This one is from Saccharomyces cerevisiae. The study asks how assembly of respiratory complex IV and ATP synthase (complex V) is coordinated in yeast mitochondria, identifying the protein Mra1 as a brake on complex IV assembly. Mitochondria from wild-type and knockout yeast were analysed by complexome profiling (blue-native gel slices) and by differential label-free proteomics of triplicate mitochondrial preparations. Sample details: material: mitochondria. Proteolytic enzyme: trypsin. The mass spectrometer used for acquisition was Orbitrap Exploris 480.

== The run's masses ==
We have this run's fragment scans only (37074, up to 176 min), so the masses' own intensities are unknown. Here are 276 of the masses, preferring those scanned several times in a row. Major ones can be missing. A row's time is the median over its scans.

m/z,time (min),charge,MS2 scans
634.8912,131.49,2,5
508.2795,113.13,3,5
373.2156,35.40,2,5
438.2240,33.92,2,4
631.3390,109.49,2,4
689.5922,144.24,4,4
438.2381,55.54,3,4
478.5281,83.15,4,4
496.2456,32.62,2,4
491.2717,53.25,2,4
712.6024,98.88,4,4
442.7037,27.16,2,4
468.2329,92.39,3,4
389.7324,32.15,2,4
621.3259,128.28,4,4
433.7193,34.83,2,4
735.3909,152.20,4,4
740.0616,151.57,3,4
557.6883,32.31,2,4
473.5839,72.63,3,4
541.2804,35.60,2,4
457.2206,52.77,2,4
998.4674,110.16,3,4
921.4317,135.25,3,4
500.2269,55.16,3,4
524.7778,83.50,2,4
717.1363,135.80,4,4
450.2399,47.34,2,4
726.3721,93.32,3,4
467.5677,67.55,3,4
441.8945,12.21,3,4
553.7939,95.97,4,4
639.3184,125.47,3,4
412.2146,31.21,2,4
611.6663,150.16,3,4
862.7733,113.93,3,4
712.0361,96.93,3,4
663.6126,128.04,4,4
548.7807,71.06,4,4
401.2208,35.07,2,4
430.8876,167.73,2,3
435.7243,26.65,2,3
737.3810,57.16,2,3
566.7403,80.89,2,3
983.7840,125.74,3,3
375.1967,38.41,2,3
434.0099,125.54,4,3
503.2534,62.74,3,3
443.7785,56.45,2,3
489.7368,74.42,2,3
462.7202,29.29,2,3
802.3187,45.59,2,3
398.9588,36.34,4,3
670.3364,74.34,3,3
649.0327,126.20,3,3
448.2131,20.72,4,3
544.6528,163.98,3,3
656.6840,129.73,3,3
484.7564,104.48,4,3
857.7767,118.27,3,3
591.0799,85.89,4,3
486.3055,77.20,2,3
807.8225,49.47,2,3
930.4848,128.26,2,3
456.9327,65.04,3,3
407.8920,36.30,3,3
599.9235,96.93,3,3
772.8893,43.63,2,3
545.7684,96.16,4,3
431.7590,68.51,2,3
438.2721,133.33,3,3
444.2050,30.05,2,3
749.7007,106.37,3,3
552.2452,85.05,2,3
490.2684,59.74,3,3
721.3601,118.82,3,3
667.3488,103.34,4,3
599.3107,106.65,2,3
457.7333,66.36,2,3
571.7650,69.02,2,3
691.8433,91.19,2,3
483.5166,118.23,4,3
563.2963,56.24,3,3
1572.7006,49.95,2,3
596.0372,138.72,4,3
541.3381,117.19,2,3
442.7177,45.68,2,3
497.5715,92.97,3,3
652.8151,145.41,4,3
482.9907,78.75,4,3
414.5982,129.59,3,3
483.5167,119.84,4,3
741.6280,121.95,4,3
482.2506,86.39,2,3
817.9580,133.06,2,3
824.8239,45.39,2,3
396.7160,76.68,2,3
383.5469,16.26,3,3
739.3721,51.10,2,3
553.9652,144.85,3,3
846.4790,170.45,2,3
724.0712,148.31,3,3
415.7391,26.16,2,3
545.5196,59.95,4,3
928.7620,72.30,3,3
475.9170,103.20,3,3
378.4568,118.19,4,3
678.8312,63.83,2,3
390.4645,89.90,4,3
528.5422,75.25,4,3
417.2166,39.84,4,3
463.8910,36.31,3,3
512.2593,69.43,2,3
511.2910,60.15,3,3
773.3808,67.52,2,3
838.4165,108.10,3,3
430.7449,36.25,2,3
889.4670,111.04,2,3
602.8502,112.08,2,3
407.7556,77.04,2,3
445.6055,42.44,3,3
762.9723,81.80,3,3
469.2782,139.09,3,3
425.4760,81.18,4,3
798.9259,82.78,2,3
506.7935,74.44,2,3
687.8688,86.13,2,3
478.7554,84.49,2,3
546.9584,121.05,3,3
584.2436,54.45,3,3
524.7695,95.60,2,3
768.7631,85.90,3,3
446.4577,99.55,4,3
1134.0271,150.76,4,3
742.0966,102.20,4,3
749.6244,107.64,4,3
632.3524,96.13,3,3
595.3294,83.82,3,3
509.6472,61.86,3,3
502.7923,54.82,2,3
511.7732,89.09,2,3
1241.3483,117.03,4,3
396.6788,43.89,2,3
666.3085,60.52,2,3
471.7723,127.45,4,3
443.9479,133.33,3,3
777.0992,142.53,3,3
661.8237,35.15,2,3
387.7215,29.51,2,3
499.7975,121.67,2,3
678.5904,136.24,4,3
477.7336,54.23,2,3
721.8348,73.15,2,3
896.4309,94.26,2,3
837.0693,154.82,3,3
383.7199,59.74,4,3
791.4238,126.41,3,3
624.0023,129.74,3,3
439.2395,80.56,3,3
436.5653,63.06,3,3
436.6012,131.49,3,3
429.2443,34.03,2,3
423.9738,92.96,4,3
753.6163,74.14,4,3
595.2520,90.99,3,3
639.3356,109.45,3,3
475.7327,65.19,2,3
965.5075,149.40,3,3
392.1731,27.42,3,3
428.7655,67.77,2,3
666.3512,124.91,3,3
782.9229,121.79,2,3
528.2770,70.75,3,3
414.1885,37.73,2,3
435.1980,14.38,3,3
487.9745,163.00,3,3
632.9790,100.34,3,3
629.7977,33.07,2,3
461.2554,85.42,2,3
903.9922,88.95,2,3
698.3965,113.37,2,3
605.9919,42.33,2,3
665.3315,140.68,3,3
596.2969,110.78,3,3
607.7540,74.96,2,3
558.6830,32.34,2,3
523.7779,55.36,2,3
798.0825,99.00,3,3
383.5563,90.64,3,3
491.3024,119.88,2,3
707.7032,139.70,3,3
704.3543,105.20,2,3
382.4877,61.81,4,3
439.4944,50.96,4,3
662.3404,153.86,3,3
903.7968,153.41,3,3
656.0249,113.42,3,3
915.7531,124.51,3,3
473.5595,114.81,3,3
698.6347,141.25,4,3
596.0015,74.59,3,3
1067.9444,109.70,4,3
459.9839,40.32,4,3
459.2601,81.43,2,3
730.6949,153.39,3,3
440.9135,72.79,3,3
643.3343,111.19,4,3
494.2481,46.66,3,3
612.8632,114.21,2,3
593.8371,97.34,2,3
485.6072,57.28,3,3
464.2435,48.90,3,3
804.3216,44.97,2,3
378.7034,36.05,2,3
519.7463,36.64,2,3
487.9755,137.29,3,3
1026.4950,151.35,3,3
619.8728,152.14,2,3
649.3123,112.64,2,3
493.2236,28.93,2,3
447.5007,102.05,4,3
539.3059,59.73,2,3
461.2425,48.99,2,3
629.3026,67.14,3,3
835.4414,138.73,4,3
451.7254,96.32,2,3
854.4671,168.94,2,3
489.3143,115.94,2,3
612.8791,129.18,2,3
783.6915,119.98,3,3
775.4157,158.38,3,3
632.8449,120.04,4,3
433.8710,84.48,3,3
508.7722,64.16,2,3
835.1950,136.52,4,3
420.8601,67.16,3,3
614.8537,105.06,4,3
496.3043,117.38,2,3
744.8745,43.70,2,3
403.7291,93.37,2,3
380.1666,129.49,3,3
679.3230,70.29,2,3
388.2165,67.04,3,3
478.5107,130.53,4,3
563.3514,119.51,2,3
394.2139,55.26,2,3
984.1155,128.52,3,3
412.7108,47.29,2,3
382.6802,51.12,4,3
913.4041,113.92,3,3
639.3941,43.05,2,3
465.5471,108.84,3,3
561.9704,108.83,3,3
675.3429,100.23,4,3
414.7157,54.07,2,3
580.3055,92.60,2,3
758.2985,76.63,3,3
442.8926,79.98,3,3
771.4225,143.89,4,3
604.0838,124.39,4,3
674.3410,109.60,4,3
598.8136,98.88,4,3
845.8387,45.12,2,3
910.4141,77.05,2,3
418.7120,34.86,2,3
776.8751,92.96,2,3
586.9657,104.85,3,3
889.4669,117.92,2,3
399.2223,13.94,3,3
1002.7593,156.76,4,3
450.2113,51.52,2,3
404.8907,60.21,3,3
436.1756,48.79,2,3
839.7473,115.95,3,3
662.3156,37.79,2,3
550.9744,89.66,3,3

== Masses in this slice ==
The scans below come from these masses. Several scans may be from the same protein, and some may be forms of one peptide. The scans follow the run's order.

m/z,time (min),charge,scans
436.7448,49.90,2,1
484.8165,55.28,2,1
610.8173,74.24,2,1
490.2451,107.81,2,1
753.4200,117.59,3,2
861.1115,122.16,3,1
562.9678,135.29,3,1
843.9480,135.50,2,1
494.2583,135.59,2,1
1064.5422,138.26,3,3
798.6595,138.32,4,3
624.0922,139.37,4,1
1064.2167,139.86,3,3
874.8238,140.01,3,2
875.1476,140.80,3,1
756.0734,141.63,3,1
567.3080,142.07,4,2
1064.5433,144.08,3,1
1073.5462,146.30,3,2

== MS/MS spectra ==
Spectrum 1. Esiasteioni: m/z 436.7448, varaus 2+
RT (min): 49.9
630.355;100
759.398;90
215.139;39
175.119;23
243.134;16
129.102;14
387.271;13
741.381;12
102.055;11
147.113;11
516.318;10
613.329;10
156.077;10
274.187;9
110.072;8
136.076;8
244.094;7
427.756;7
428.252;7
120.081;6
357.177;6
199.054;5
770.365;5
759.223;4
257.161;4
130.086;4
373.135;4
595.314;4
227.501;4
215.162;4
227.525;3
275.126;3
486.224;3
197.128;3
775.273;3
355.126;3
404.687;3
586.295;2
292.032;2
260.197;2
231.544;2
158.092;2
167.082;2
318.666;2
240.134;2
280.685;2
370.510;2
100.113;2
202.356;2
Hits: {"IENEIVR": "99%"}
Source protein: Dihydrolipoyllysine-residue succinyltransferase component of 2-oxoglutarate dehydrogenase complex, mitochondrial (KGD2, P19262)
Assignments: 175.119 = y1 | 274.187 = y2 | 387.271 = y3 | 516.318 = y4 | 630.355 = y5 | 759.398 = y6 | 243.134 = b2 | 357.177 = b3 | 486.224 = b4 | 158.092 = y1-NH3 | 257.161 = y2-NH3 | 613.329 = y5-NH3 | 215.139 = a2 | 244.094 = int. EN | 355.126 = int. ENE-H2O | 373.135 = int. ENE | 102.055 = imm E

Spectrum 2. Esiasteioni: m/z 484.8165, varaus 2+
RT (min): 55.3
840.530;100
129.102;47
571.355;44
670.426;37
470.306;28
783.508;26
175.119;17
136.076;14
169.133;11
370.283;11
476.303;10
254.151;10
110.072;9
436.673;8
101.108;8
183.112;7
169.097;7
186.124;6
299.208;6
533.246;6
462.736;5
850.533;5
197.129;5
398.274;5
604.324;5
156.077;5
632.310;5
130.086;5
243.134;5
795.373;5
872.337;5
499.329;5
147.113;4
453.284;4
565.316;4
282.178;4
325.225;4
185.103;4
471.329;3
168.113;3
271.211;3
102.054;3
Hits: {"KGLVTPVVR": "99%"}
Source protein: Dihydrolipoyllysine-residue succinyltransferase component of 2-oxoglutarate dehydrogenase complex, mitochondrial (KGD2, P19262)
Assignments: 175.119 = y1 | 470.306 = y4 | 571.355 = y5 | 670.426 = y6 | 783.508 = y7 | 840.530 = y8 | 186.124 = b2 | 299.208 = b3 | 398.274 = b4 | 499.329 = b5 | 453.284 = y4-NH3 | 168.113 = b2-H2O | 169.097 = b2-NH3 | 282.178 = b3-NH3 | 101.108 = a1 | 271.211 = a3 | 370.283 = a4 | 471.329 = a5 | 476.303 = parent-NH3++ | 169.133 = int. PV-CO | 197.129 = int. PV

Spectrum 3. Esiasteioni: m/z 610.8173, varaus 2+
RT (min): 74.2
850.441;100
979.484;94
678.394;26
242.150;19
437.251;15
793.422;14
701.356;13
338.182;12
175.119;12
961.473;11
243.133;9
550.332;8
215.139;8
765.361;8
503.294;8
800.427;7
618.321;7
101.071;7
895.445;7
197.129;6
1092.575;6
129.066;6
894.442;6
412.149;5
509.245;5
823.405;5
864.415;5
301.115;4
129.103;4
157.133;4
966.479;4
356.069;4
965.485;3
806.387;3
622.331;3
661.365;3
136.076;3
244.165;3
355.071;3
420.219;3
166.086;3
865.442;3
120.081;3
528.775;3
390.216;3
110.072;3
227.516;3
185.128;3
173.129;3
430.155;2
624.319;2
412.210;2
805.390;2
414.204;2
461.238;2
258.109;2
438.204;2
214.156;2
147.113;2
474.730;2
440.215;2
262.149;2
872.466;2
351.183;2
Hits: {"GAIEGDQIVYR": "99%"}
Source protein: Dihydrolipoyllysine-residue succinyltransferase component of 2-oxoglutarate dehydrogenase complex, mitochondrial (KGD2, P19262)
Assignments: 175.119 = y1 | 338.182 = y2 | 437.251 = y3 | 550.332 = y4 | 678.394 = y5 | 793.422 = y6 | 850.441 = y7 | 979.484 = y8 | 1092.575 = y9 | 129.066 = b2 | 242.150 = b3 | 661.365 = y5-NH3 | 961.473 = y8-H2O | 865.442 = b9-H2O | 101.071 = a2 | 214.156 = a3 | 157.133 = int. AI-CO | 185.128 = int. AI | 215.139 = int. IE-CO | 243.133 = int. IE | 301.115 = int. GDQ | 430.155 = int. EGDQ | 136.076 = imm Y

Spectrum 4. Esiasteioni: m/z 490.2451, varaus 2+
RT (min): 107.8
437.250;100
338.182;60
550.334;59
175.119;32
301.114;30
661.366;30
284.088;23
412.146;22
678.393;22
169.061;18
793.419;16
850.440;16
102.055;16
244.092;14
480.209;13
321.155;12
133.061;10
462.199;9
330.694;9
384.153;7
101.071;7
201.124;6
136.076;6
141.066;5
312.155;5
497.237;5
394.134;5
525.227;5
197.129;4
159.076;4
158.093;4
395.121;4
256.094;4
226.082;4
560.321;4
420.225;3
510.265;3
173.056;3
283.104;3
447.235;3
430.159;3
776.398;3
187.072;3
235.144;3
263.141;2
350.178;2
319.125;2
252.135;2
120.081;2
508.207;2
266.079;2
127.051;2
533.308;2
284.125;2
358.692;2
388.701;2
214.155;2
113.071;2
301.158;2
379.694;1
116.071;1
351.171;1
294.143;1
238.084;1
Compared with scan 3, the neutral mass is about 241.14 Da lighter. Recurring here: that scan's y1, y2, y3, y4, y5, y6 and y7.
Hits: {"EGDQIVYR": "99%"}
Source protein: Dihydrolipoyllysine-residue succinyltransferase component of 2-oxoglutarate dehydrogenase complex, mitochondrial (KGD2, P19262)
Assignments: 175.119 = y1 | 338.182 = y2 | 437.250 = y3 | 550.334 = y4 | 678.393 = y5 | 793.419 = y6 | 850.440 = y7 | 187.072 = b2 | 430.159 = b4 | 158.093 = y1-NH3 | 321.155 = y2-NH3 | 420.225 = y3-NH3 | 533.308 = y4-NH3 | 661.366 = y5-NH3 | 776.398 = y6-NH3 | 388.701 = y6-NH3++ | 169.061 = b2-H2O | 284.088 = b3-H2O | 412.146 = b4-H2O | 525.227 = b5-H2O | 102.055 = a1 | 159.076 = a2 | 173.056 = int. GD | 235.144 = int. VY-CO | 244.092 = int. DQ | 263.141 = int. VY | 301.114 = int. GDQ | 101.071 = imm Q | 136.076 = imm Y

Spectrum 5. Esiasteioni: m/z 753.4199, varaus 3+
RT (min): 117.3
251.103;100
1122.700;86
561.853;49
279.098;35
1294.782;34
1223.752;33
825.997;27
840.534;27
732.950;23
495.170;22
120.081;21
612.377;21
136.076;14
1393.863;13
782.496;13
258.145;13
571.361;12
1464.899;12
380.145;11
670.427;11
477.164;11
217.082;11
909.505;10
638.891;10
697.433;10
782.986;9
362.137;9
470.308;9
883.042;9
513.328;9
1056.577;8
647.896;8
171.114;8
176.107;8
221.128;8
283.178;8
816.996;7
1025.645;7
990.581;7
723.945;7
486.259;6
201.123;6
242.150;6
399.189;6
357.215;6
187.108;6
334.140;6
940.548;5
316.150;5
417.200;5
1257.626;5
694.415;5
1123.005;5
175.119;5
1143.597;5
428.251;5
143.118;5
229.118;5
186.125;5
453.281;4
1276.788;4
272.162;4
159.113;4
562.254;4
Compared with scan 2, the neutral mass is about 1289.62 Da heavier. Recurring here: that scan's y1, y4, y5, y6 and y8.
Hits: {"DYTDISVAVATPK(cam)GLVTPVVR": "75%", "none of these": "25%"}
Source protein: Dihydrolipoyllysine-residue succinyltransferase component of 2-oxoglutarate dehydrogenase complex, mitochondrial (KGD2, P19262), if the peptide is right
Assignments: 175.119 = y1 | 470.308 = y4 | 571.361 = y5 | 670.427 = y6 | 840.534 = y8 | 1025.645 = y9 | 513.328 = y9++ | 1122.700 = y10 | 561.853 = y10++ | 1223.752 = y11 | 612.377 = y11++ | 1294.782 = y12 | 647.896 = y12++ | 1393.863 = y13 | 697.433 = y13++ | 1464.899 = y14 | 732.950 = y14++ | 782.496 = y15++ | 825.997 = y16++ | 990.581 = y19++ | 279.098 = b2 | 380.145 = b3 | 495.170 = b4 | 453.281 = y4-NH3 | 1276.788 = y12-H2O | 638.891 = y12-H2O++ | 723.945 = y14-H2O++ | 816.996 = y16-H2O++ | 362.137 = b3-H2O | 477.164 = b4-H2O | 251.103 = a2 | 143.118 = int. VA-CO | 159.113 = int. SV-CO | 171.114 = int. VA | 187.108 = int. SV | 201.123 = int. IS | 217.082 = int. TD | 229.118 = int. DI | 242.150 = int. AVA | 258.145 = int. SVA | 272.162 = int. VAT | 283.178 = int. PK(cam) | 316.150 = int. DIS | 357.215 = int. SVAV | 417.200 = int. TDIS | 136.076 = imm Y

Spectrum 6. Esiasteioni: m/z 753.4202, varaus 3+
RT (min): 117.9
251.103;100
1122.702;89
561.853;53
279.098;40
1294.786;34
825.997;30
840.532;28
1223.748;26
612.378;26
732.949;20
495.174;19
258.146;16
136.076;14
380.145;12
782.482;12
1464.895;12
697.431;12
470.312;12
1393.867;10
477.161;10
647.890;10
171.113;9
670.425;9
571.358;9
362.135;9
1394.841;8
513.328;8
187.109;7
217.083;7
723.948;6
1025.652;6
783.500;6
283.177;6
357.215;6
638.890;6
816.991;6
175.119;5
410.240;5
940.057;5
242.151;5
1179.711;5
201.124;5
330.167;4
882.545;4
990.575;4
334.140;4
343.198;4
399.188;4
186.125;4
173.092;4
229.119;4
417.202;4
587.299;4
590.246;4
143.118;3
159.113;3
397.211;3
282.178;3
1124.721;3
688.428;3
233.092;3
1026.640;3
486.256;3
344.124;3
Against scan 2, this peptide measures about 1289.62 Da heavier. Shared peaks include that scan's y1, y4, y5, y6 and y8.
Hits: {"DYTDISVAVATPK(cam)GLVTPVVR": "75%", "none of these": "25%"}
Source protein: Dihydrolipoyllysine-residue succinyltransferase component of 2-oxoglutarate dehydrogenase complex, mitochondrial (KGD2, P19262), if the peptide is right
Assignments: 175.119 = y1 | 470.312 = y4 | 571.358 = y5 | 670.425 = y6 | 840.532 = y8 | 1025.652 = y9 | 513.328 = y9++ | 1122.702 = y10 | 561.853 = y10++ | 1223.748 = y11 | 612.378 = y11++ | 1294.786 = y12 | 647.890 = y12++ | 1393.867 = y13 | 697.431 = y13++ | 1464.895 = y14 | 732.949 = y14++ | 782.482 = y15++ | 825.997 = y16++ | 882.545 = y17++ | 940.057 = y18++ | 990.575 = y19++ | 279.098 = b2 | 380.145 = b3 | 495.174 = b4 | 638.890 = y12-H2O++ | 688.428 = y13-H2O++ | 723.948 = y14-H2O++ | 816.991 = y16-H2O++ | 362.135 = b3-H2O | 477.161 = b4-H2O | 590.246 = b5-H2O | 251.103 = a2 | 143.118 = int. VA-CO | 159.113 = int. SV-CO | 171.113 = int. VA | 173.092 = int. AT | 187.109 = int. SV | 201.124 = int. IS | 217.083 = int. TD | 229.119 = int. DI | 242.151 = int. AVA | 258.146 = int. SVA | 283.177 = int. PK(cam) | 330.167 = int. TDI | 343.198 = int. AVAT | 357.215 = int. SVAV | 136.076 = imm Y

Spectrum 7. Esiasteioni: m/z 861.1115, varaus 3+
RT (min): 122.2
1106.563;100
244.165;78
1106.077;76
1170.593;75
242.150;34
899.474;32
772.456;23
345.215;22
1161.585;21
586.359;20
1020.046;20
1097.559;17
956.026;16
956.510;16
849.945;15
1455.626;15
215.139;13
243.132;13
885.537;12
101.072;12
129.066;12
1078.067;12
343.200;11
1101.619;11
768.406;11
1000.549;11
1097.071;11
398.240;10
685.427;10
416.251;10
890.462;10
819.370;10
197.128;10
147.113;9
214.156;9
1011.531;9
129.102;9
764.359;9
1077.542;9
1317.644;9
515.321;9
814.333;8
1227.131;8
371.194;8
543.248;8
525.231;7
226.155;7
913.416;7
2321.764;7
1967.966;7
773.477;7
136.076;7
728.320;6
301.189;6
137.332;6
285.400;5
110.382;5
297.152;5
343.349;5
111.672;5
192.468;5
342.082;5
Hits: {"GAIEGDQIVYRDYTDISVAVATPK": "99%"}
Source protein: Dihydrolipoyllysine-residue succinyltransferase component of 2-oxoglutarate dehydrogenase complex, mitochondrial (KGD2, P19262)
Assignments: 147.113 = y1 | 244.165 = y2 | 345.215 = y3 | 416.251 = y4 | 515.321 = y5 | 586.359 = y6 | 685.427 = y7 | 772.456 = y8 | 885.537 = y9 | 1101.619 = y11 | 768.406 = y14++ | 849.945 = y15++ | 899.474 = y16++ | 956.026 = y17++ | 1020.046 = y18++ | 1077.542 = y19++ | 1106.077 = y20++ | 1170.593 = y21++ | 1227.131 = y22++ | 129.066 = b2 | 242.150 = b3 | 371.194 = b4 | 543.248 = b6 | 1317.644 = b12 | 129.102 = y1-H2O | 226.155 = y2-H2O | 398.240 = y4-H2O | 890.462 = y16-H2O++ | 1011.531 = y18-NH3++ | 1097.071 = y20-H2O++ | 1097.559 = y20-NH3++ | 1161.585 = y21-H2O++ | 525.231 = b6-H2O | 101.072 = a2 | 214.156 = a3 | 343.200 = a4 | 136.076 = imm Y

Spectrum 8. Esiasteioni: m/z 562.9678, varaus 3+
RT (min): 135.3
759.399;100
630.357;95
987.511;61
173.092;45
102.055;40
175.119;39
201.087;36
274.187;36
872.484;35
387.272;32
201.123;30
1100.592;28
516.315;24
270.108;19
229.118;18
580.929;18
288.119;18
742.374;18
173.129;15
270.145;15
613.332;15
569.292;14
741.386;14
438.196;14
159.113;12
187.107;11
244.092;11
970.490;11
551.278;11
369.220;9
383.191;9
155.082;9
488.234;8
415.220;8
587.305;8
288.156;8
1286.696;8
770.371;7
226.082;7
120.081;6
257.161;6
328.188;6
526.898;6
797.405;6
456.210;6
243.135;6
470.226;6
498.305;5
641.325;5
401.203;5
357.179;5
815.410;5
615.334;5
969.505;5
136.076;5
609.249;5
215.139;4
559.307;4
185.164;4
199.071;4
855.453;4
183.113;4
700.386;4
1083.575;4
Against scan 1, this peptide measures about 814.41 Da heavier. The peaks in common include scan 1's y1, y2, y3, y4, y5 and y6.
Hits: {"AESLSVLDIENEIVR": "99%"}
Source protein: Dihydrolipoyllysine-residue succinyltransferase component of 2-oxoglutarate dehydrogenase complex, mitochondrial (KGD2, P19262)
Assignments: 175.119 = y1 | 274.187 = y2 | 387.272 = y3 | 516.315 = y4 | 630.357 = y5 | 759.399 = y6 | 872.484 = y7 | 987.511 = y8 | 1100.592 = y9 | 1286.696 = y11 | 201.087 = b2 | 288.119 = b3 | 401.203 = b4 | 488.234 = b5 | 587.305 = b6 | 700.386 = b7 | 815.410 = b8 | 257.161 = y2-NH3 | 498.305 = y4-H2O | 613.332 = y5-NH3 | 741.386 = y6-H2O | 742.374 = y6-NH3 | 855.453 = y7-NH3 | 969.505 = y8-H2O | 970.490 = y8-NH3 | 1083.575 = y9-NH3 | 270.108 = b3-H2O | 383.191 = b4-H2O | 470.226 = b5-H2O | 569.292 = b6-H2O | 797.405 = b8-H2O | 173.092 = a2 | 559.307 = a6 | 159.113 = int. SV-CO | 173.129 = int. SL-CO | 183.113 = int. SL-H2O | 187.107 = int. SV | 201.123 = int. SL | 215.139 = int. IE-CO | 226.082 = int. EN-H2O | 229.118 = int. LD | 243.135 = int. IE | 244.092 = int. EN | 270.145 = int. SLS-H2O | 288.156 = int. SLS | 328.188 = int. VLD | 357.179 = int. IEN | 415.220 = int. SVLD | 102.055 = imm E

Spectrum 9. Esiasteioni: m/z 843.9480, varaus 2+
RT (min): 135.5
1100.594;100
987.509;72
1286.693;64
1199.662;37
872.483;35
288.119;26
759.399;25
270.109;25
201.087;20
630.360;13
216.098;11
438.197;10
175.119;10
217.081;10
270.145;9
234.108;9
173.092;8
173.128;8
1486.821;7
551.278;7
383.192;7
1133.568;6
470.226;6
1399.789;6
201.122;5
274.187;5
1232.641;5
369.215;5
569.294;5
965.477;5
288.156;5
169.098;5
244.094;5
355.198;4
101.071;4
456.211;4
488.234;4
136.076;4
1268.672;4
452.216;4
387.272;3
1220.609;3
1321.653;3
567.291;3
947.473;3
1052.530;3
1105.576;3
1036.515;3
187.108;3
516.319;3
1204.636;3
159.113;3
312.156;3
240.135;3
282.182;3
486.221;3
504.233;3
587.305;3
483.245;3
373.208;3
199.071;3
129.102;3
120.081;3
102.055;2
Same neutral mass as scan 8, in a different charge state and at about the same time. Shared peaks include that scan's y3, y4, y5, y6, y7, y8, y9 and y11.
Hits: {"AESLSVLDIENEIVR": "99%"}
Source protein: Dihydrolipoyllysine-residue succinyltransferase component of 2-oxoglutarate dehydrogenase complex, mitochondrial (KGD2, P19262)
Assignments: 175.119 = y1 | 274.187 = y2 | 387.272 = y3 | 516.319 = y4 | 630.360 = y5 | 759.399 = y6 | 872.483 = y7 | 987.509 = y8 | 1100.594 = y9 | 1199.662 = y10 | 1286.693 = y11 | 1399.789 = y12 | 1486.821 = y13 | 201.087 = b2 | 288.119 = b3 | 488.234 = b5 | 587.305 = b6 | 1268.672 = y11-H2O | 270.109 = b3-H2O | 383.192 = b4-H2O | 470.226 = b5-H2O | 569.294 = b6-H2O | 173.092 = a2 | 159.113 = int. SV-CO | 169.098 = int. SV-H2O | 173.128 = int. SL-CO | 187.108 = int. SV | 199.071 = int. ES-H2O | 201.122 = int. SL | 216.098 = int. EN-CO | 217.081 = int. ES | 244.094 = int. EN | 270.145 = int. SLS-H2O | 288.156 = int. SLS | 486.221 = int. IENE | 102.055 = imm E

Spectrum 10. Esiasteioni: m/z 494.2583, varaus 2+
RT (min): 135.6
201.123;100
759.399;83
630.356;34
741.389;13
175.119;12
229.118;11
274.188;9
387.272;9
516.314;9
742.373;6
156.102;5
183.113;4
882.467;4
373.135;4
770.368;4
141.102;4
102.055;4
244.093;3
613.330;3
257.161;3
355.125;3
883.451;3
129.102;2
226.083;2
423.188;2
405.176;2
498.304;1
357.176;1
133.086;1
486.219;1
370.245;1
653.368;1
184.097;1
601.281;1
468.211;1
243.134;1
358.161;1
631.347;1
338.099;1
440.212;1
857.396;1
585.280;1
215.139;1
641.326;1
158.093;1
Compared with scan 1, this peptide measures about 115.03 Da heavier. The peaks in common include that scan's y1, y2, y3, y4, y5 and y6. Moved by the same mass: scan 1's b2 to 358.161 (b3 here).
Hits: {"DIENEIVR": "99%"}
Source protein: Dihydrolipoyllysine-residue succinyltransferase component of 2-oxoglutarate dehydrogenase complex, mitochondrial (KGD2, P19262)
Assignments: 175.119 = y1 | 274.188 = y2 | 387.272 = y3 | 516.314 = y4 | 630.356 = y5 | 759.399 = y6 | 229.118 = b2 | 358.161 = b3 | 158.093 = y1-NH3 | 257.161 = y2-NH3 | 370.245 = y3-NH3 | 498.304 = y4-H2O | 613.330 = y5-NH3 | 741.389 = y6-H2O | 742.373 = y6-NH3 | 201.123 = a2 | 215.139 = int. IE-CO | 226.083 = int. EN-H2O | 243.134 = int. IE | 244.093 = int. EN | 355.125 = int. ENE-H2O | 357.176 = int. IEN | 373.135 = int. ENE | 486.219 = int. IENE | 102.055 = imm E

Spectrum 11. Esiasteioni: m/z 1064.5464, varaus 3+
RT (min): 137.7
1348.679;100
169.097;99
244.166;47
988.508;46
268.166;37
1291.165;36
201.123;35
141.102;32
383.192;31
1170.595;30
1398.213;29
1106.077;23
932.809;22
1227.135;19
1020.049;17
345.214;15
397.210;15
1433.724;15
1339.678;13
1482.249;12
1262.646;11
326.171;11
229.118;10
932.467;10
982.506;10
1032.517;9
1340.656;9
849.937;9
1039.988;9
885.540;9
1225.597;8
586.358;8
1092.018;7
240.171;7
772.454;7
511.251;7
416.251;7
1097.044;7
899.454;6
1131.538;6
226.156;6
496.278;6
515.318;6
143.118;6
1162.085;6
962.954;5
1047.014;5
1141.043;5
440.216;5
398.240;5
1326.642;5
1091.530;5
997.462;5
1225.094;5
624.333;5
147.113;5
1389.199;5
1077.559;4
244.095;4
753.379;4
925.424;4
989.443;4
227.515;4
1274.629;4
Compared with scan 7, the neutral mass is about 610.30 Da heavier. The peaks in common include that scan's y8, y9, y15++, y18++, y19++, y20++, y21++ and y22++.
Hits: {"DIPAVN(deam)GAIEGDQIVYRDYTDISVAVATPK": "99%"}
Source protein: Dihydrolipoyllysine-residue succinyltransferase component of 2-oxoglutarate dehydrogenase complex, mitochondrial (KGD2, P19262)
Assignments: 147.113 = y1 | 244.166 = y2 | 345.214 = y3 | 416.251 = y4 | 515.318 = y5 | 586.358 = y6 | 772.454 = y8 | 885.540 = y9 | 849.937 = y15++ | 1020.049 = y18++ | 1077.559 = y19++ | 1106.077 = y20++ | 1170.595 = y21++ | 1227.135 = y22++ | 1262.646 = y23++ | 1291.165 = y24++ | 1348.679 = y25++ | 1398.213 = y26++ | 1433.724 = y27++ | 1482.249 = y28++ | 988.508 = y28+++ | 229.118 = b2 | 326.171 = b3 | 397.210 = b4 | 496.278 = b5 | 226.156 = y2-H2O | 398.240 = y4-H2O | 624.333 = y12-NH3++ | 1162.085 = y21-NH3++ | 1339.678 = y25-H2O++ | 1389.199 = y26-H2O++ | 201.123 = a2 | 141.102 = int. PA-CO | 169.097 = int. PA | 244.095 = int. DQ | 268.166 = int. PAV | 383.192 = int. PAVN(deam) | 440.216 = int. PAVN(deam)G | 511.251 = int. PAVN(deam)GA

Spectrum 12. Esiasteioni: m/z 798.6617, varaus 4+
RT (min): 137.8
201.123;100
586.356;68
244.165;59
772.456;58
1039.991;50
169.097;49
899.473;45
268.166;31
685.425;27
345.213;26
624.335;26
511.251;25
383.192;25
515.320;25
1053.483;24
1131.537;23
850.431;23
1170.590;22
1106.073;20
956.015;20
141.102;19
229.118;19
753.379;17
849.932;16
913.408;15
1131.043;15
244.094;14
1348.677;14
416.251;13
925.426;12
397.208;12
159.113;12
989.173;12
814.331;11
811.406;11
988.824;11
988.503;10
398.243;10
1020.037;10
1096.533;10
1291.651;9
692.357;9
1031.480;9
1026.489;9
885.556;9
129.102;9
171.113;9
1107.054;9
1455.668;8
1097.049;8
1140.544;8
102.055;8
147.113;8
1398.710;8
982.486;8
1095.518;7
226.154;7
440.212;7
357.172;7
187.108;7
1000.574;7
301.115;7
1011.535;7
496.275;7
Same neutral mass as scan 11, in a different charge state and at about the same time. Shared peaks include scan 11's y6, y8, y15++, y18++, y20++, y21++, y25++ and y28+++.
Hits: {"DIPAVN(deam)GAIEGDQIVYRDYTDISVAVATPK": "60%", "DIPAVNGAIEGDQIVYRDYTDISVAVATPK with an M+1 precursor": "20%", "none of these": "20%"}
Deamidation and a 13C precursor both add about 1 Da.
Source protein: Dihydrolipoyllysine-residue succinyltransferase component of 2-oxoglutarate dehydrogenase complex, mitochondrial (KGD2, P19262), if the peptide is right
Assignments, taking the likeliest candidate: 147.113 = y1 | 244.165 = y2 | 345.213 = y3 | 416.251 = y4 | 515.320 = y5 | 586.356 = y6 | 685.425 = y7 | 772.456 = y8 | 1000.574 = y10 | 849.932 = y15++ | 899.473 = y16++ | 956.015 = y17++ | 1020.037 = y18++ | 1106.073 = y20++ | 1170.590 = y21++ | 1348.677 = y25++ | 988.503 = y28+++ | 229.118 = b2 | 397.208 = b4 | 496.275 = b5 | 1096.533 = b20++ | 129.102 = y1-H2O | 226.154 = y2-H2O | 398.243 = y4-H2O | 624.335 = y12-NH3++ | 1011.535 = y18-NH3++ | 201.123 = a2 | 141.102 = int. PA-CO | 159.113 = int. SV-CO | 169.097 = int. PA | 171.113 = int. AV | 187.108 = int. SV | 244.094 = int. DQ | 268.166 = int. PAV | 301.115 = int. GDQ | 383.192 = int. PAVN(deam) | 440.212 = int. PAVN(deam)G | 511.251 = int. PAVN(deam)GA | 102.055 = imm E | 850.431 = y15++ 13C

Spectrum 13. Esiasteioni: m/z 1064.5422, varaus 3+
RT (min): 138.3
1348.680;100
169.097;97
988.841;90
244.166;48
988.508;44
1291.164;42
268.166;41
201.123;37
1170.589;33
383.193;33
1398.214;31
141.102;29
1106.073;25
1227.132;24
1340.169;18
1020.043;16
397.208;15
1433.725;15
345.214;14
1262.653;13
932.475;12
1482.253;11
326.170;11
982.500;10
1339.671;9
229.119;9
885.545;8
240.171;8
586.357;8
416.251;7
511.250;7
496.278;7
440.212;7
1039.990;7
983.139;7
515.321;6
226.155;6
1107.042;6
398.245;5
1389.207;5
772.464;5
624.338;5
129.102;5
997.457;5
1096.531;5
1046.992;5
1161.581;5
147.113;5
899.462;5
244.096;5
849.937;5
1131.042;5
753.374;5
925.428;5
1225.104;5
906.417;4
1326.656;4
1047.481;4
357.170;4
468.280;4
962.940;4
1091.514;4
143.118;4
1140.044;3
Same precursor as scan 11. Recurring here: that scan's y22++, y23++, y24++, y25++, y26++, y27++, y28++ and y28+++.
Hits: {"DIPAVN(deam)GAIEGDQIVYRDYTDISVAVATPK": "99%"}
Source protein: Dihydrolipoyllysine-residue succinyltransferase component of 2-oxoglutarate dehydrogenase complex, mitochondrial (KGD2, P19262)
Assignments: 147.113 = y1 | 244.166 = y2 | 345.214 = y3 | 416.251 = y4 | 515.321 = y5 | 586.357 = y6 | 772.464 = y8 | 885.545 = y9 | 849.937 = y15++ | 1020.043 = y18++ | 1106.073 = y20++ | 1170.589 = y21++ | 1227.132 = y22++ | 1262.653 = y23++ | 1291.164 = y24++ | 1348.680 = y25++ | 1398.214 = y26++ | 1433.725 = y27++ | 1482.253 = y28++ | 988.508 = y28+++ | 229.119 = b2 | 326.170 = b3 | 397.208 = b4 | 496.278 = b5 | 1096.531 = b20++ | 129.102 = y1-H2O | 226.155 = y2-H2O | 398.245 = y4-H2O | 624.338 = y12-NH3++ | 1161.581 = y21-H2O++ | 1339.671 = y25-H2O++ | 1340.169 = y25-NH3++ | 1389.207 = y26-H2O++ | 201.123 = a2 | 468.280 = a5 | 141.102 = int. PA-CO | 169.097 = int. PA | 268.166 = int. PAV | 383.193 = int. PAVN(deam) | 440.212 = int. PAVN(deam)G | 511.250 = int. PAVN(deam)GA | 988.841 = y28+++ 13C

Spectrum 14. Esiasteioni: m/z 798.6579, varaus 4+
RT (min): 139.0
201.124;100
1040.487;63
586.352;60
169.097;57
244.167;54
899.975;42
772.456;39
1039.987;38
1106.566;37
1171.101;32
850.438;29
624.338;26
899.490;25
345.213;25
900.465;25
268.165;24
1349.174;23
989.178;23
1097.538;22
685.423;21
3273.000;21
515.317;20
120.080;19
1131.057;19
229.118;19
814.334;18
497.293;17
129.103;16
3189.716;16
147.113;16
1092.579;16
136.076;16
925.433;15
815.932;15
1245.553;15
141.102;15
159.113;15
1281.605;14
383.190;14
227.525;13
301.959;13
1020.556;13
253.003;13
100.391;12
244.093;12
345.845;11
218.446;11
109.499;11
Hits: {"DIPAVNGAIEGDQ(deam)IVYRDYTDISVAVATPK": "30%", "none of these": "70%"}
Source protein: Dihydrolipoyllysine-residue succinyltransferase component of 2-oxoglutarate dehydrogenase complex, mitochondrial (KGD2, P19262), if the peptide is right
Assignments: 147.113 = y1 | 244.167 = y2 | 345.213 = y3 | 515.317 = y5 | 586.352 = y6 | 685.423 = y7 | 772.456 = y8 | 899.490 = y16++ | 1020.556 = y18++ | 1106.566 = y20++ | 1171.101 = y21++ | 229.118 = b2 | 1281.605 = b13 | 129.103 = y1-H2O | 624.338 = y12-NH3++ | 1097.538 = y20-H2O++ | 201.124 = a2 | 141.102 = int. PA-CO | 169.097 = int. PA | 268.165 = int. PAV | 136.076 = imm Y

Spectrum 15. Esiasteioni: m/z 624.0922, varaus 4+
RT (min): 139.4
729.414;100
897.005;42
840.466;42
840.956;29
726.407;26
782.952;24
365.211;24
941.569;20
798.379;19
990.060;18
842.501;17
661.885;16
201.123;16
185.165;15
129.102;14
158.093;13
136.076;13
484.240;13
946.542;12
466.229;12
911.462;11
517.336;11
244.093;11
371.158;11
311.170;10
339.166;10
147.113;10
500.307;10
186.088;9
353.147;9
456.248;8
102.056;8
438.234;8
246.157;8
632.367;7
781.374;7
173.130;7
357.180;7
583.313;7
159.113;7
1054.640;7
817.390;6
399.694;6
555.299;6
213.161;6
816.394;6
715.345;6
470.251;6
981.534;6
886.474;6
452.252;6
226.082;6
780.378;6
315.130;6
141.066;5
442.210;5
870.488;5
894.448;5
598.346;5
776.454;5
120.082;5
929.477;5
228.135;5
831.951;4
Hits: {"NAESLSVLDIENEIVRLSHKAR": "99%"}
Source protein: Dihydrolipoyllysine-residue succinyltransferase component of 2-oxoglutarate dehydrogenase complex, mitochondrial (KGD2, P19262)
Assignments: 246.157 = y2 | 598.346 = y5 | 661.885 = y11++ | 726.407 = y12++ | 782.952 = y13++ | 840.466 = y14++ | 897.005 = y15++ | 946.542 = y16++ | 990.060 = y17++ | 186.088 = b2 | 315.130 = b3 | 831.951 = y14-NH3++ | 981.534 = y17-NH3++ | 911.462 = b9-H2O | 158.093 = a2 | 456.248 = int. NEIV | 102.056 = imm E
Further peaks fit a co-eluting peptide: ENIINMTIVLPDGTIVK, 3+, precursor 624.02. Ions: 147.113 = y1 | 244.093 = b2 | 357.180 = b3 | 517.336 = y5 | 632.367 = y6 | 715.345 = b6 | 729.414 = y7 | 816.394 = b7 | 842.501 = y8 | 929.477 = b8 | 941.569 = y9

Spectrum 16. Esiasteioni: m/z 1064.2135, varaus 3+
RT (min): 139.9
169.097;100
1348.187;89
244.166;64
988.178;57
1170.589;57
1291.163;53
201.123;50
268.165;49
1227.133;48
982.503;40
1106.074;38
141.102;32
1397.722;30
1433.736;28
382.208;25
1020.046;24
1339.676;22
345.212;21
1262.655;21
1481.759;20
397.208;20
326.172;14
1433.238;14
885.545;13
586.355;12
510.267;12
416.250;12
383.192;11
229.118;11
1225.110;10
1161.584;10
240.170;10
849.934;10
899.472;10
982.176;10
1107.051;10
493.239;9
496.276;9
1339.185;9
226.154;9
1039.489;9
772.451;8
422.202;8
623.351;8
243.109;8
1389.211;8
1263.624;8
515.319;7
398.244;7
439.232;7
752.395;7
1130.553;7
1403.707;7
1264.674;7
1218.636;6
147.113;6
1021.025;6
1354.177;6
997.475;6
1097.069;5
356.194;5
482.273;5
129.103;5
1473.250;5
Relative to scan 13, the neutral mass is about 0.99 Da lighter. The peaks in common include that scan's y9, y15++, y18++, y20++, y21++, y22++, y23++ and y24++. Moved by the same mass, divided by the ion's charge: that scan's y25++ to 1348.187, y26++ to 1397.722, y27++ to 1433.238, y28++ to 1481.759, y28+++ to 988.178.
Hits: {"DIPAVNGAIEGDQIVYRDYTDISVAVATPK": "99%"}
Source protein: Dihydrolipoyllysine-residue succinyltransferase component of 2-oxoglutarate dehydrogenase complex, mitochondrial (KGD2, P19262)
Assignments: 147.113 = y1 | 244.166 = y2 | 345.212 = y3 | 416.250 = y4 | 515.319 = y5 | 586.355 = y6 | 772.451 = y8 | 885.545 = y9 | 1264.674 = y12 | 849.934 = y15++ | 899.472 = y16++ | 1020.046 = y18++ | 1106.074 = y20++ | 1170.589 = y21++ | 1227.133 = y22++ | 1262.655 = y23++ | 1291.163 = y24++ | 1348.187 = y25++ | 1397.722 = y26++ | 1433.238 = y27++ | 1481.759 = y28++ | 988.178 = y28+++ | 229.118 = b2 | 326.172 = b3 | 397.208 = b4 | 496.276 = b5 | 129.103 = y1-H2O | 226.154 = y2-H2O | 398.244 = y4-H2O | 1097.069 = y20-H2O++ | 1161.584 = y21-H2O++ | 1339.185 = y25-H2O++ | 1339.676 = y25-NH3++ | 1389.211 = y26-NH3++ | 1473.250 = y28-NH3++ | 201.123 = a2 | 141.102 = int. PA-CO | 169.097 = int. PA | 243.109 = int. NGA | 268.165 = int. PAV | 356.194 = int. NGAI | 382.208 = int. PAVN | 439.232 = int. PAVNG | 510.267 = int. PAVNGA | 1433.736 = y27++ 13C

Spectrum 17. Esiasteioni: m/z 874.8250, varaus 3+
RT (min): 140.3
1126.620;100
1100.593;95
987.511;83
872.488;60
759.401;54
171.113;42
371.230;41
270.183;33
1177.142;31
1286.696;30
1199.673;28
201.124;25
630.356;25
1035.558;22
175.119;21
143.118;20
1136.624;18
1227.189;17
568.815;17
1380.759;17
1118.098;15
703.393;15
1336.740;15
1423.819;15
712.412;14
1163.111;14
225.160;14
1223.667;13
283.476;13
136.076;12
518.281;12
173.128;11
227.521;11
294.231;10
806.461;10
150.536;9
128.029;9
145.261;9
Compared with scan 8, the neutral mass is about 935.57 Da heavier. Shared peaks include that scan's y1, y5, y6, y7, y8, y9 and y11. Shifted by that mass: scan 8's b3 to 1223.667 (b12 here).
Hits: {"GLVTPVVRNAESLSVLDIENEIVR": "90%"}
Source protein: Dihydrolipoyllysine-residue succinyltransferase component of 2-oxoglutarate dehydrogenase complex, mitochondrial (KGD2, P19262)
Assignments: 175.119 = y1 | 630.356 = y5 | 759.401 = y6 | 872.488 = y7 | 987.511 = y8 | 1100.593 = y9 | 1199.673 = y10 | 1286.696 = y11 | 1126.620 = y20++ | 1177.142 = y21++ | 171.113 = b2 | 270.183 = b3 | 371.230 = b4 | 568.815 = b11++ | 1223.667 = b12 | 1336.740 = b13 | 712.412 = b14++ | 1118.098 = y20-NH3++ | 703.393 = b14-H2O++ | 143.118 = a2 | 173.128 = int. VT-CO | 201.124 = int. VT

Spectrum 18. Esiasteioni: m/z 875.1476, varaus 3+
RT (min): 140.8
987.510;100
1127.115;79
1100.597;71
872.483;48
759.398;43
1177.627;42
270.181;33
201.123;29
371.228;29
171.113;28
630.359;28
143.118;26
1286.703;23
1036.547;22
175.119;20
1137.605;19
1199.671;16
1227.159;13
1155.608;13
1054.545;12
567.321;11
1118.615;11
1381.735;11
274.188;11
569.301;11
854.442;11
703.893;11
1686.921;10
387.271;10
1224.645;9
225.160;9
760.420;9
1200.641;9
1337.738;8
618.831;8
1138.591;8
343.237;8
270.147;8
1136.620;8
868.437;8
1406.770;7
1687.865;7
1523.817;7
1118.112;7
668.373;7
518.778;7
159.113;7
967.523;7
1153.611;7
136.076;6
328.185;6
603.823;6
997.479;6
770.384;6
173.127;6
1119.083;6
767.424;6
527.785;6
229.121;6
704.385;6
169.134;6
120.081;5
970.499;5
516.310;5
Relative to scan 17, this peptide measures about 0.97 Da heavier. Recurring here: that scan's y1, y5, y6, y7, y8, y9, y10 and y11. Shifted by that mass, divided by the ion's charge: scan 17's b12 to 1224.645, y20++ to 1127.115, y21++ to 1177.627.
Hits: {"GLVTPVVRN(deam)AESLSVLDIENEIVR": "85%", "none of these": "15%"}
Source protein: Dihydrolipoyllysine-residue succinyltransferase component of 2-oxoglutarate dehydrogenase complex, mitochondrial (KGD2, P19262)
Assignments: 175.119 = y1 | 274.188 = y2 | 387.271 = y3 | 516.310 = y4 | 630.359 = y5 | 759.398 = y6 | 872.483 = y7 | 987.510 = y8 | 1100.597 = y9 | 1199.671 = y10 | 1286.703 = y11 | 1686.921 = y15 | 1127.115 = y20++ | 1177.627 = y21++ | 1227.159 = y22++ | 171.113 = b2 | 270.181 = b3 | 371.228 = b4 | 1137.605 = b11 | 1224.645 = b12 | 1337.738 = b13 | 1523.817 = b15 | 1054.545 = b20++ | 1119.083 = b21++ | 970.499 = y8-NH3 | 1118.112 = y20-H2O++ | 1118.615 = y20-NH3++ | 603.823 = b12-H2O++ | 1406.770 = b14-H2O | 703.893 = b14-H2O++ | 704.385 = b14-NH3++ | 143.118 = a2 | 173.127 = int. VT-CO | 201.123 = int. VT | 328.185 = int. VLD | 567.321 = int. PVVRN(deam)

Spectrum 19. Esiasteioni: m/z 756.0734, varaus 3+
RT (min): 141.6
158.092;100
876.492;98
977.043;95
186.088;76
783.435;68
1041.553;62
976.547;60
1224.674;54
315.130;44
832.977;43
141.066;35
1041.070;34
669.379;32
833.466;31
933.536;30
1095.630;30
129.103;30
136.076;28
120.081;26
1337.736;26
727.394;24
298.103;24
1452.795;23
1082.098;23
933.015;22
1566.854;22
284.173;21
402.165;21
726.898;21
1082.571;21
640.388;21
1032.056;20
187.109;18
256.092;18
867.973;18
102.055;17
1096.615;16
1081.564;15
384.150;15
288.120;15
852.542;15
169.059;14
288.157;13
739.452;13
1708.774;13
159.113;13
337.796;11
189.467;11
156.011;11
Compared with scan 15, the neutral mass is about 227.14 Da lighter. The peaks in common include that scan's b2 and b3. Shifted by that mass, divided by the ion's charge: scan 15's y13++ to 669.379 (y11++ here), y14++ to 726.898 (y12++ here), y15++ to 783.435 (y13++ here), y16++ to 832.977 (y14++ here), y17++ to 876.492 (y15++ here).
Hits: {"NAESLSVLDIENEIVRLSHK": "99%"}
Source protein: Dihydrolipoyllysine-residue succinyltransferase component of 2-oxoglutarate dehydrogenase complex, mitochondrial (KGD2, P19262)
Assignments: 284.173 = y2 | 640.388 = y5 | 739.452 = y6 | 852.542 = y7 | 1095.630 = y9 | 1224.674 = y10 | 1337.736 = y11 | 669.379 = y11++ | 1452.795 = y12 | 726.898 = y12++ | 783.435 = y13++ | 832.977 = y14++ | 876.492 = y15++ | 933.015 = y16++ | 976.547 = y17++ | 1041.070 = y18++ | 186.088 = b2 | 315.130 = b3 | 402.165 = b4 | 129.103 = y1-H2O | 867.973 = y15-NH3++ | 1032.056 = y18-H2O++ | 169.059 = b2-NH3 | 298.103 = b3-NH3 | 384.150 = b4-H2O | 158.092 = a2 | 159.113 = int. SV-CO | 187.109 = int. SV | 288.120 = int. AES | 288.157 = int. SLS | 102.055 = imm E | 727.394 = y12++ 13C | 977.043 = y17++ 13C

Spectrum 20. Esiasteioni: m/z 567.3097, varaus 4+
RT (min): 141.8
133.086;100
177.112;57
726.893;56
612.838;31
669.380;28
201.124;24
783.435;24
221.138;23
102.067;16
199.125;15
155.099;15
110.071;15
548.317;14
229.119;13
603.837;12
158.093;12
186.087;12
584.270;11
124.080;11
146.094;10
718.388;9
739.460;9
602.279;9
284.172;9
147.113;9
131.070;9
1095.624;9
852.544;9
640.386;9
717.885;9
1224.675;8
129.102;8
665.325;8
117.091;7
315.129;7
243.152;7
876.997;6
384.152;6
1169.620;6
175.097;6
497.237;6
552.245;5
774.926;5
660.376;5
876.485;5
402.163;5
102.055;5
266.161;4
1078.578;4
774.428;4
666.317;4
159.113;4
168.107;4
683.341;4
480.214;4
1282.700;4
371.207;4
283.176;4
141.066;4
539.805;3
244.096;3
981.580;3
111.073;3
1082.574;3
The same neutral mass as scan 19, at another charge and at about the same time. Shared peaks include scan 19's y6, y7, y9, y10, y11++, y12++, y13++ and y15++.
Hits: {"NAESLSVLDIENEIVRLSHK": "90%"}
Source protein: Dihydrolipoyllysine-residue succinyltransferase component of 2-oxoglutarate dehydrogenase complex, mitochondrial (KGD2, P19262)
Assignments: 147.113 = y1 | 284.172 = y2 | 371.207 = y3 | 640.386 = y5 | 739.460 = y6 | 852.544 = y7 | 981.580 = y8 | 1095.624 = y9 | 548.317 = y9++ | 1224.675 = y10 | 612.838 = y10++ | 669.380 = y11++ | 726.893 = y12++ | 783.435 = y13++ | 876.485 = y15++ | 186.087 = b2 | 315.129 = b3 | 402.163 = b4 | 602.279 = b6 | 129.102 = y1-H2O | 266.161 = y2-H2O | 539.805 = y9-NH3++ | 603.837 = y10-H2O++ | 660.376 = y11-H2O++ | 717.885 = y12-H2O++ | 718.388 = y12-NH3++ | 774.428 = y13-H2O++ | 774.926 = y13-NH3++ | 384.152 = b4-H2O | 497.237 = b5-H2O | 584.270 = b6-H2O | 683.341 = b7-H2O | 158.093 = a2 | 201.124 = int. SL | 229.119 = int. LD | 102.055 = imm E | 110.071 = imm H | 111.073 = imm H 13C

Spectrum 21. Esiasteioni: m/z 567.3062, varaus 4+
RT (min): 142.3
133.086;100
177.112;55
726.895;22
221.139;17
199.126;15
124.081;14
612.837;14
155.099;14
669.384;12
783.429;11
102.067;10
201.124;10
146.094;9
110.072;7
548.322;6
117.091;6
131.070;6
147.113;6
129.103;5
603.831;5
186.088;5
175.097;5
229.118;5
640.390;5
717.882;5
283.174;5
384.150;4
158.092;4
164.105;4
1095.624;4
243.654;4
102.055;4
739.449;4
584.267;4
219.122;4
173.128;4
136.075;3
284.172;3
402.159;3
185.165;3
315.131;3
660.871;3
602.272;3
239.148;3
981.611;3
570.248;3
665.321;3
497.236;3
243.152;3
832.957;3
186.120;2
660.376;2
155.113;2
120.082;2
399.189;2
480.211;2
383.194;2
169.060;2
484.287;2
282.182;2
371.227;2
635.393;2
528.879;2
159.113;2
The same neutral mass as scan 19, in a different charge state. The peaks in common include that scan's b4, y2, y5, y6, y9, y11++, y12++ and y13++.
Hits: {"NAESLSVLDIENEIVRLSHK": "99%"}
Source protein: Dihydrolipoyllysine-residue succinyltransferase component of 2-oxoglutarate dehydrogenase complex, mitochondrial (KGD2, P19262)
Assignments: 147.113 = y1 | 284.172 = y2 | 484.287 = y4 | 640.390 = y5 | 739.449 = y6 | 1095.624 = y9 | 548.322 = y9++ | 612.837 = y10++ | 669.384 = y11++ | 726.895 = y12++ | 783.429 = y13++ | 832.957 = y14++ | 186.088 = b2 | 315.131 = b3 | 402.159 = b4 | 602.272 = b6 | 129.103 = y1-H2O | 603.831 = y10-H2O++ | 660.376 = y11-H2O++ | 660.871 = y11-NH3++ | 717.882 = y12-H2O++ | 169.060 = b2-NH3 | 384.150 = b4-H2O | 497.236 = b5-H2O | 584.267 = b6-H2O | 158.092 = a2 | 102.055 = imm E | 110.072 = imm H

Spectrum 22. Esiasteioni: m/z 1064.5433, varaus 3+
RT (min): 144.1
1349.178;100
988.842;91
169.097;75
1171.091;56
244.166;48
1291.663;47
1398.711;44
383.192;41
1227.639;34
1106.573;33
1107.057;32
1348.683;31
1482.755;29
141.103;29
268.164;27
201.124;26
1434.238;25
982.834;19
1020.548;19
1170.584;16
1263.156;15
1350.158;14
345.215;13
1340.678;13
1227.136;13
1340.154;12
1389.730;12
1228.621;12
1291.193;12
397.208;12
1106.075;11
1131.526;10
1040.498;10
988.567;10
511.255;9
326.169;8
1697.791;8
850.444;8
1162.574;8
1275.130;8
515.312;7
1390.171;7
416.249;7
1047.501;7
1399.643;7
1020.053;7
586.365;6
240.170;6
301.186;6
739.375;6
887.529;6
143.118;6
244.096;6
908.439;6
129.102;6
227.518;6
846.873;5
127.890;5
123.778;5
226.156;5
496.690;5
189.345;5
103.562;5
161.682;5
Same precursor as scan 13, but 6 min later. A modification may sit on another residue here, which would move the fragments between the two sites. Recurring here: that scan's b3, b4, y2, y3, y4, y5, y6 and y25++.
Hits: {"DIPAVNGAIEGDQ(deam)IVYRDYTDISVAVATPK": "80%", "none of these": "20%"}
Source protein: Dihydrolipoyllysine-residue succinyltransferase component of 2-oxoglutarate dehydrogenase complex, mitochondrial (KGD2, P19262), if the peptide is right
Assignments: 244.166 = y2 | 345.215 = y3 | 416.249 = y4 | 515.312 = y5 | 586.365 = y6 | 1020.548 = y18++ | 1106.573 = y20++ | 1171.091 = y21++ | 1227.639 = y22++ | 1263.156 = y23++ | 1291.663 = y24++ | 1348.683 = y25++ | 326.169 = b3 | 397.208 = b4 | 129.102 = y1-H2O | 226.156 = y2-H2O | 1162.574 = y21-NH3++ | 1340.154 = y25-NH3++ | 1389.730 = y26-NH3++ | 201.124 = a2

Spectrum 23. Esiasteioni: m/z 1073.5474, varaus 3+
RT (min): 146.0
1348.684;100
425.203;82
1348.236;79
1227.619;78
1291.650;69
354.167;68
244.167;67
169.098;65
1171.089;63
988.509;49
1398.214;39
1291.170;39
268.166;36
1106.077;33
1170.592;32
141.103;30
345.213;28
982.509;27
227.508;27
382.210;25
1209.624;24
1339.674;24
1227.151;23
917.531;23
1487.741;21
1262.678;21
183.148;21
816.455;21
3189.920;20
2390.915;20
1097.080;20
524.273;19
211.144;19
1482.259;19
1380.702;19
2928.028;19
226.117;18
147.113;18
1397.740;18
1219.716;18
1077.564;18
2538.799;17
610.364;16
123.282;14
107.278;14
Hits: {"(fo)-DIPAVNGAIEGDQIVYRDYTDISVAVATPK": "40%", "none of these": "60%"}
Source protein: Dihydrolipoyllysine-residue succinyltransferase component of 2-oxoglutarate dehydrogenase complex, mitochondrial (KGD2, P19262), if the peptide is right
Assignments: 147.113 = y1 | 244.167 = y2 | 345.213 = y3 | 1077.564 = y19++ | 1106.077 = y20++ | 1170.592 = y21++ | 1227.151 = y22++ | 1291.170 = y24++ | 1397.740 = y26++ | 354.167 = b3 | 425.203 = b4 | 524.273 = b5 | 1097.080 = y20-H2O++ | 1339.674 = y25-NH3++ | 268.166 = int. PAV | 382.210 = int. PAVN | 1171.089 = y21++ 13C

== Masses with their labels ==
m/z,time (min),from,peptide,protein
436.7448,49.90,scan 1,IENEIVR,KGD2
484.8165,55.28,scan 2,KGLVTPVVR,KGD2
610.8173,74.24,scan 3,GAIEGDQIVYR,KGD2
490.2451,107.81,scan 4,EGDQIVYR,KGD2
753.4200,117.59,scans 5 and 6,DYTDISVAVATPK(cam)GLVTPVVR (uncertain),"KGD2, if the peptide is right"
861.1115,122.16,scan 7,GAIEGDQIVYRDYTDISVAVATPK,KGD2
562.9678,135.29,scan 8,AESLSVLDIENEIVR,KGD2
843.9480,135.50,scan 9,AESLSVLDIENEIVR,KGD2
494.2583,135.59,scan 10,DIENEIVR,KGD2
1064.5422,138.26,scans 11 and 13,DIPAVN(deam)GAIEGDQIVYRDYTDISVAVATPK,KGD2
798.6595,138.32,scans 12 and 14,DIPAVN(deam)GAIEGDQIVYRDYTDISVAVATPK (uncertain),"KGD2, if the peptide is right"
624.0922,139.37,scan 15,NAESLSVLDIENEIVRLSHKAR,KGD2
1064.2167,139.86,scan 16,DIPAVNGAIEGDQIVYRDYTDISVAVATPK,KGD2
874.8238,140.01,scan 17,GLVTPVVRNAESLSVLDIENEIVR,KGD2
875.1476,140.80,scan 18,GLVTPVVRN(deam)AESLSVLDIENEIVR,KGD2
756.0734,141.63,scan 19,NAESLSVLDIENEIVRLSHK,KGD2
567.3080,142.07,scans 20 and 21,NAESLSVLDIENEIVRLSHK,KGD2
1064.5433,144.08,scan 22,DIPAVNGAIEGDQ(deam)IVYRDYTDISVAVATPK (uncertain),"KGD2, if the peptide is right"
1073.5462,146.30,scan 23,(fo)-DIPAVNGAIEGDQIVYRDYTDISVAVATPK (only a guess),"KGD2, if the peptide is right"

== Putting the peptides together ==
- Scans 1, 2, 3, 4, 7, 8, 9, 10, 11, 13, 15, 16, 17, 18, 19, 20 and 21: 11 peptides of Dihydrolipoyllysine-residue succinyltransferase component of 2-oxoglutarate dehydrogenase complex, mitochondrial (KGD2, P19262). These scans cover residues 307-366 of its 463 residues. Scans 5, 6, 12, 14, 22 and 23 may belong here too.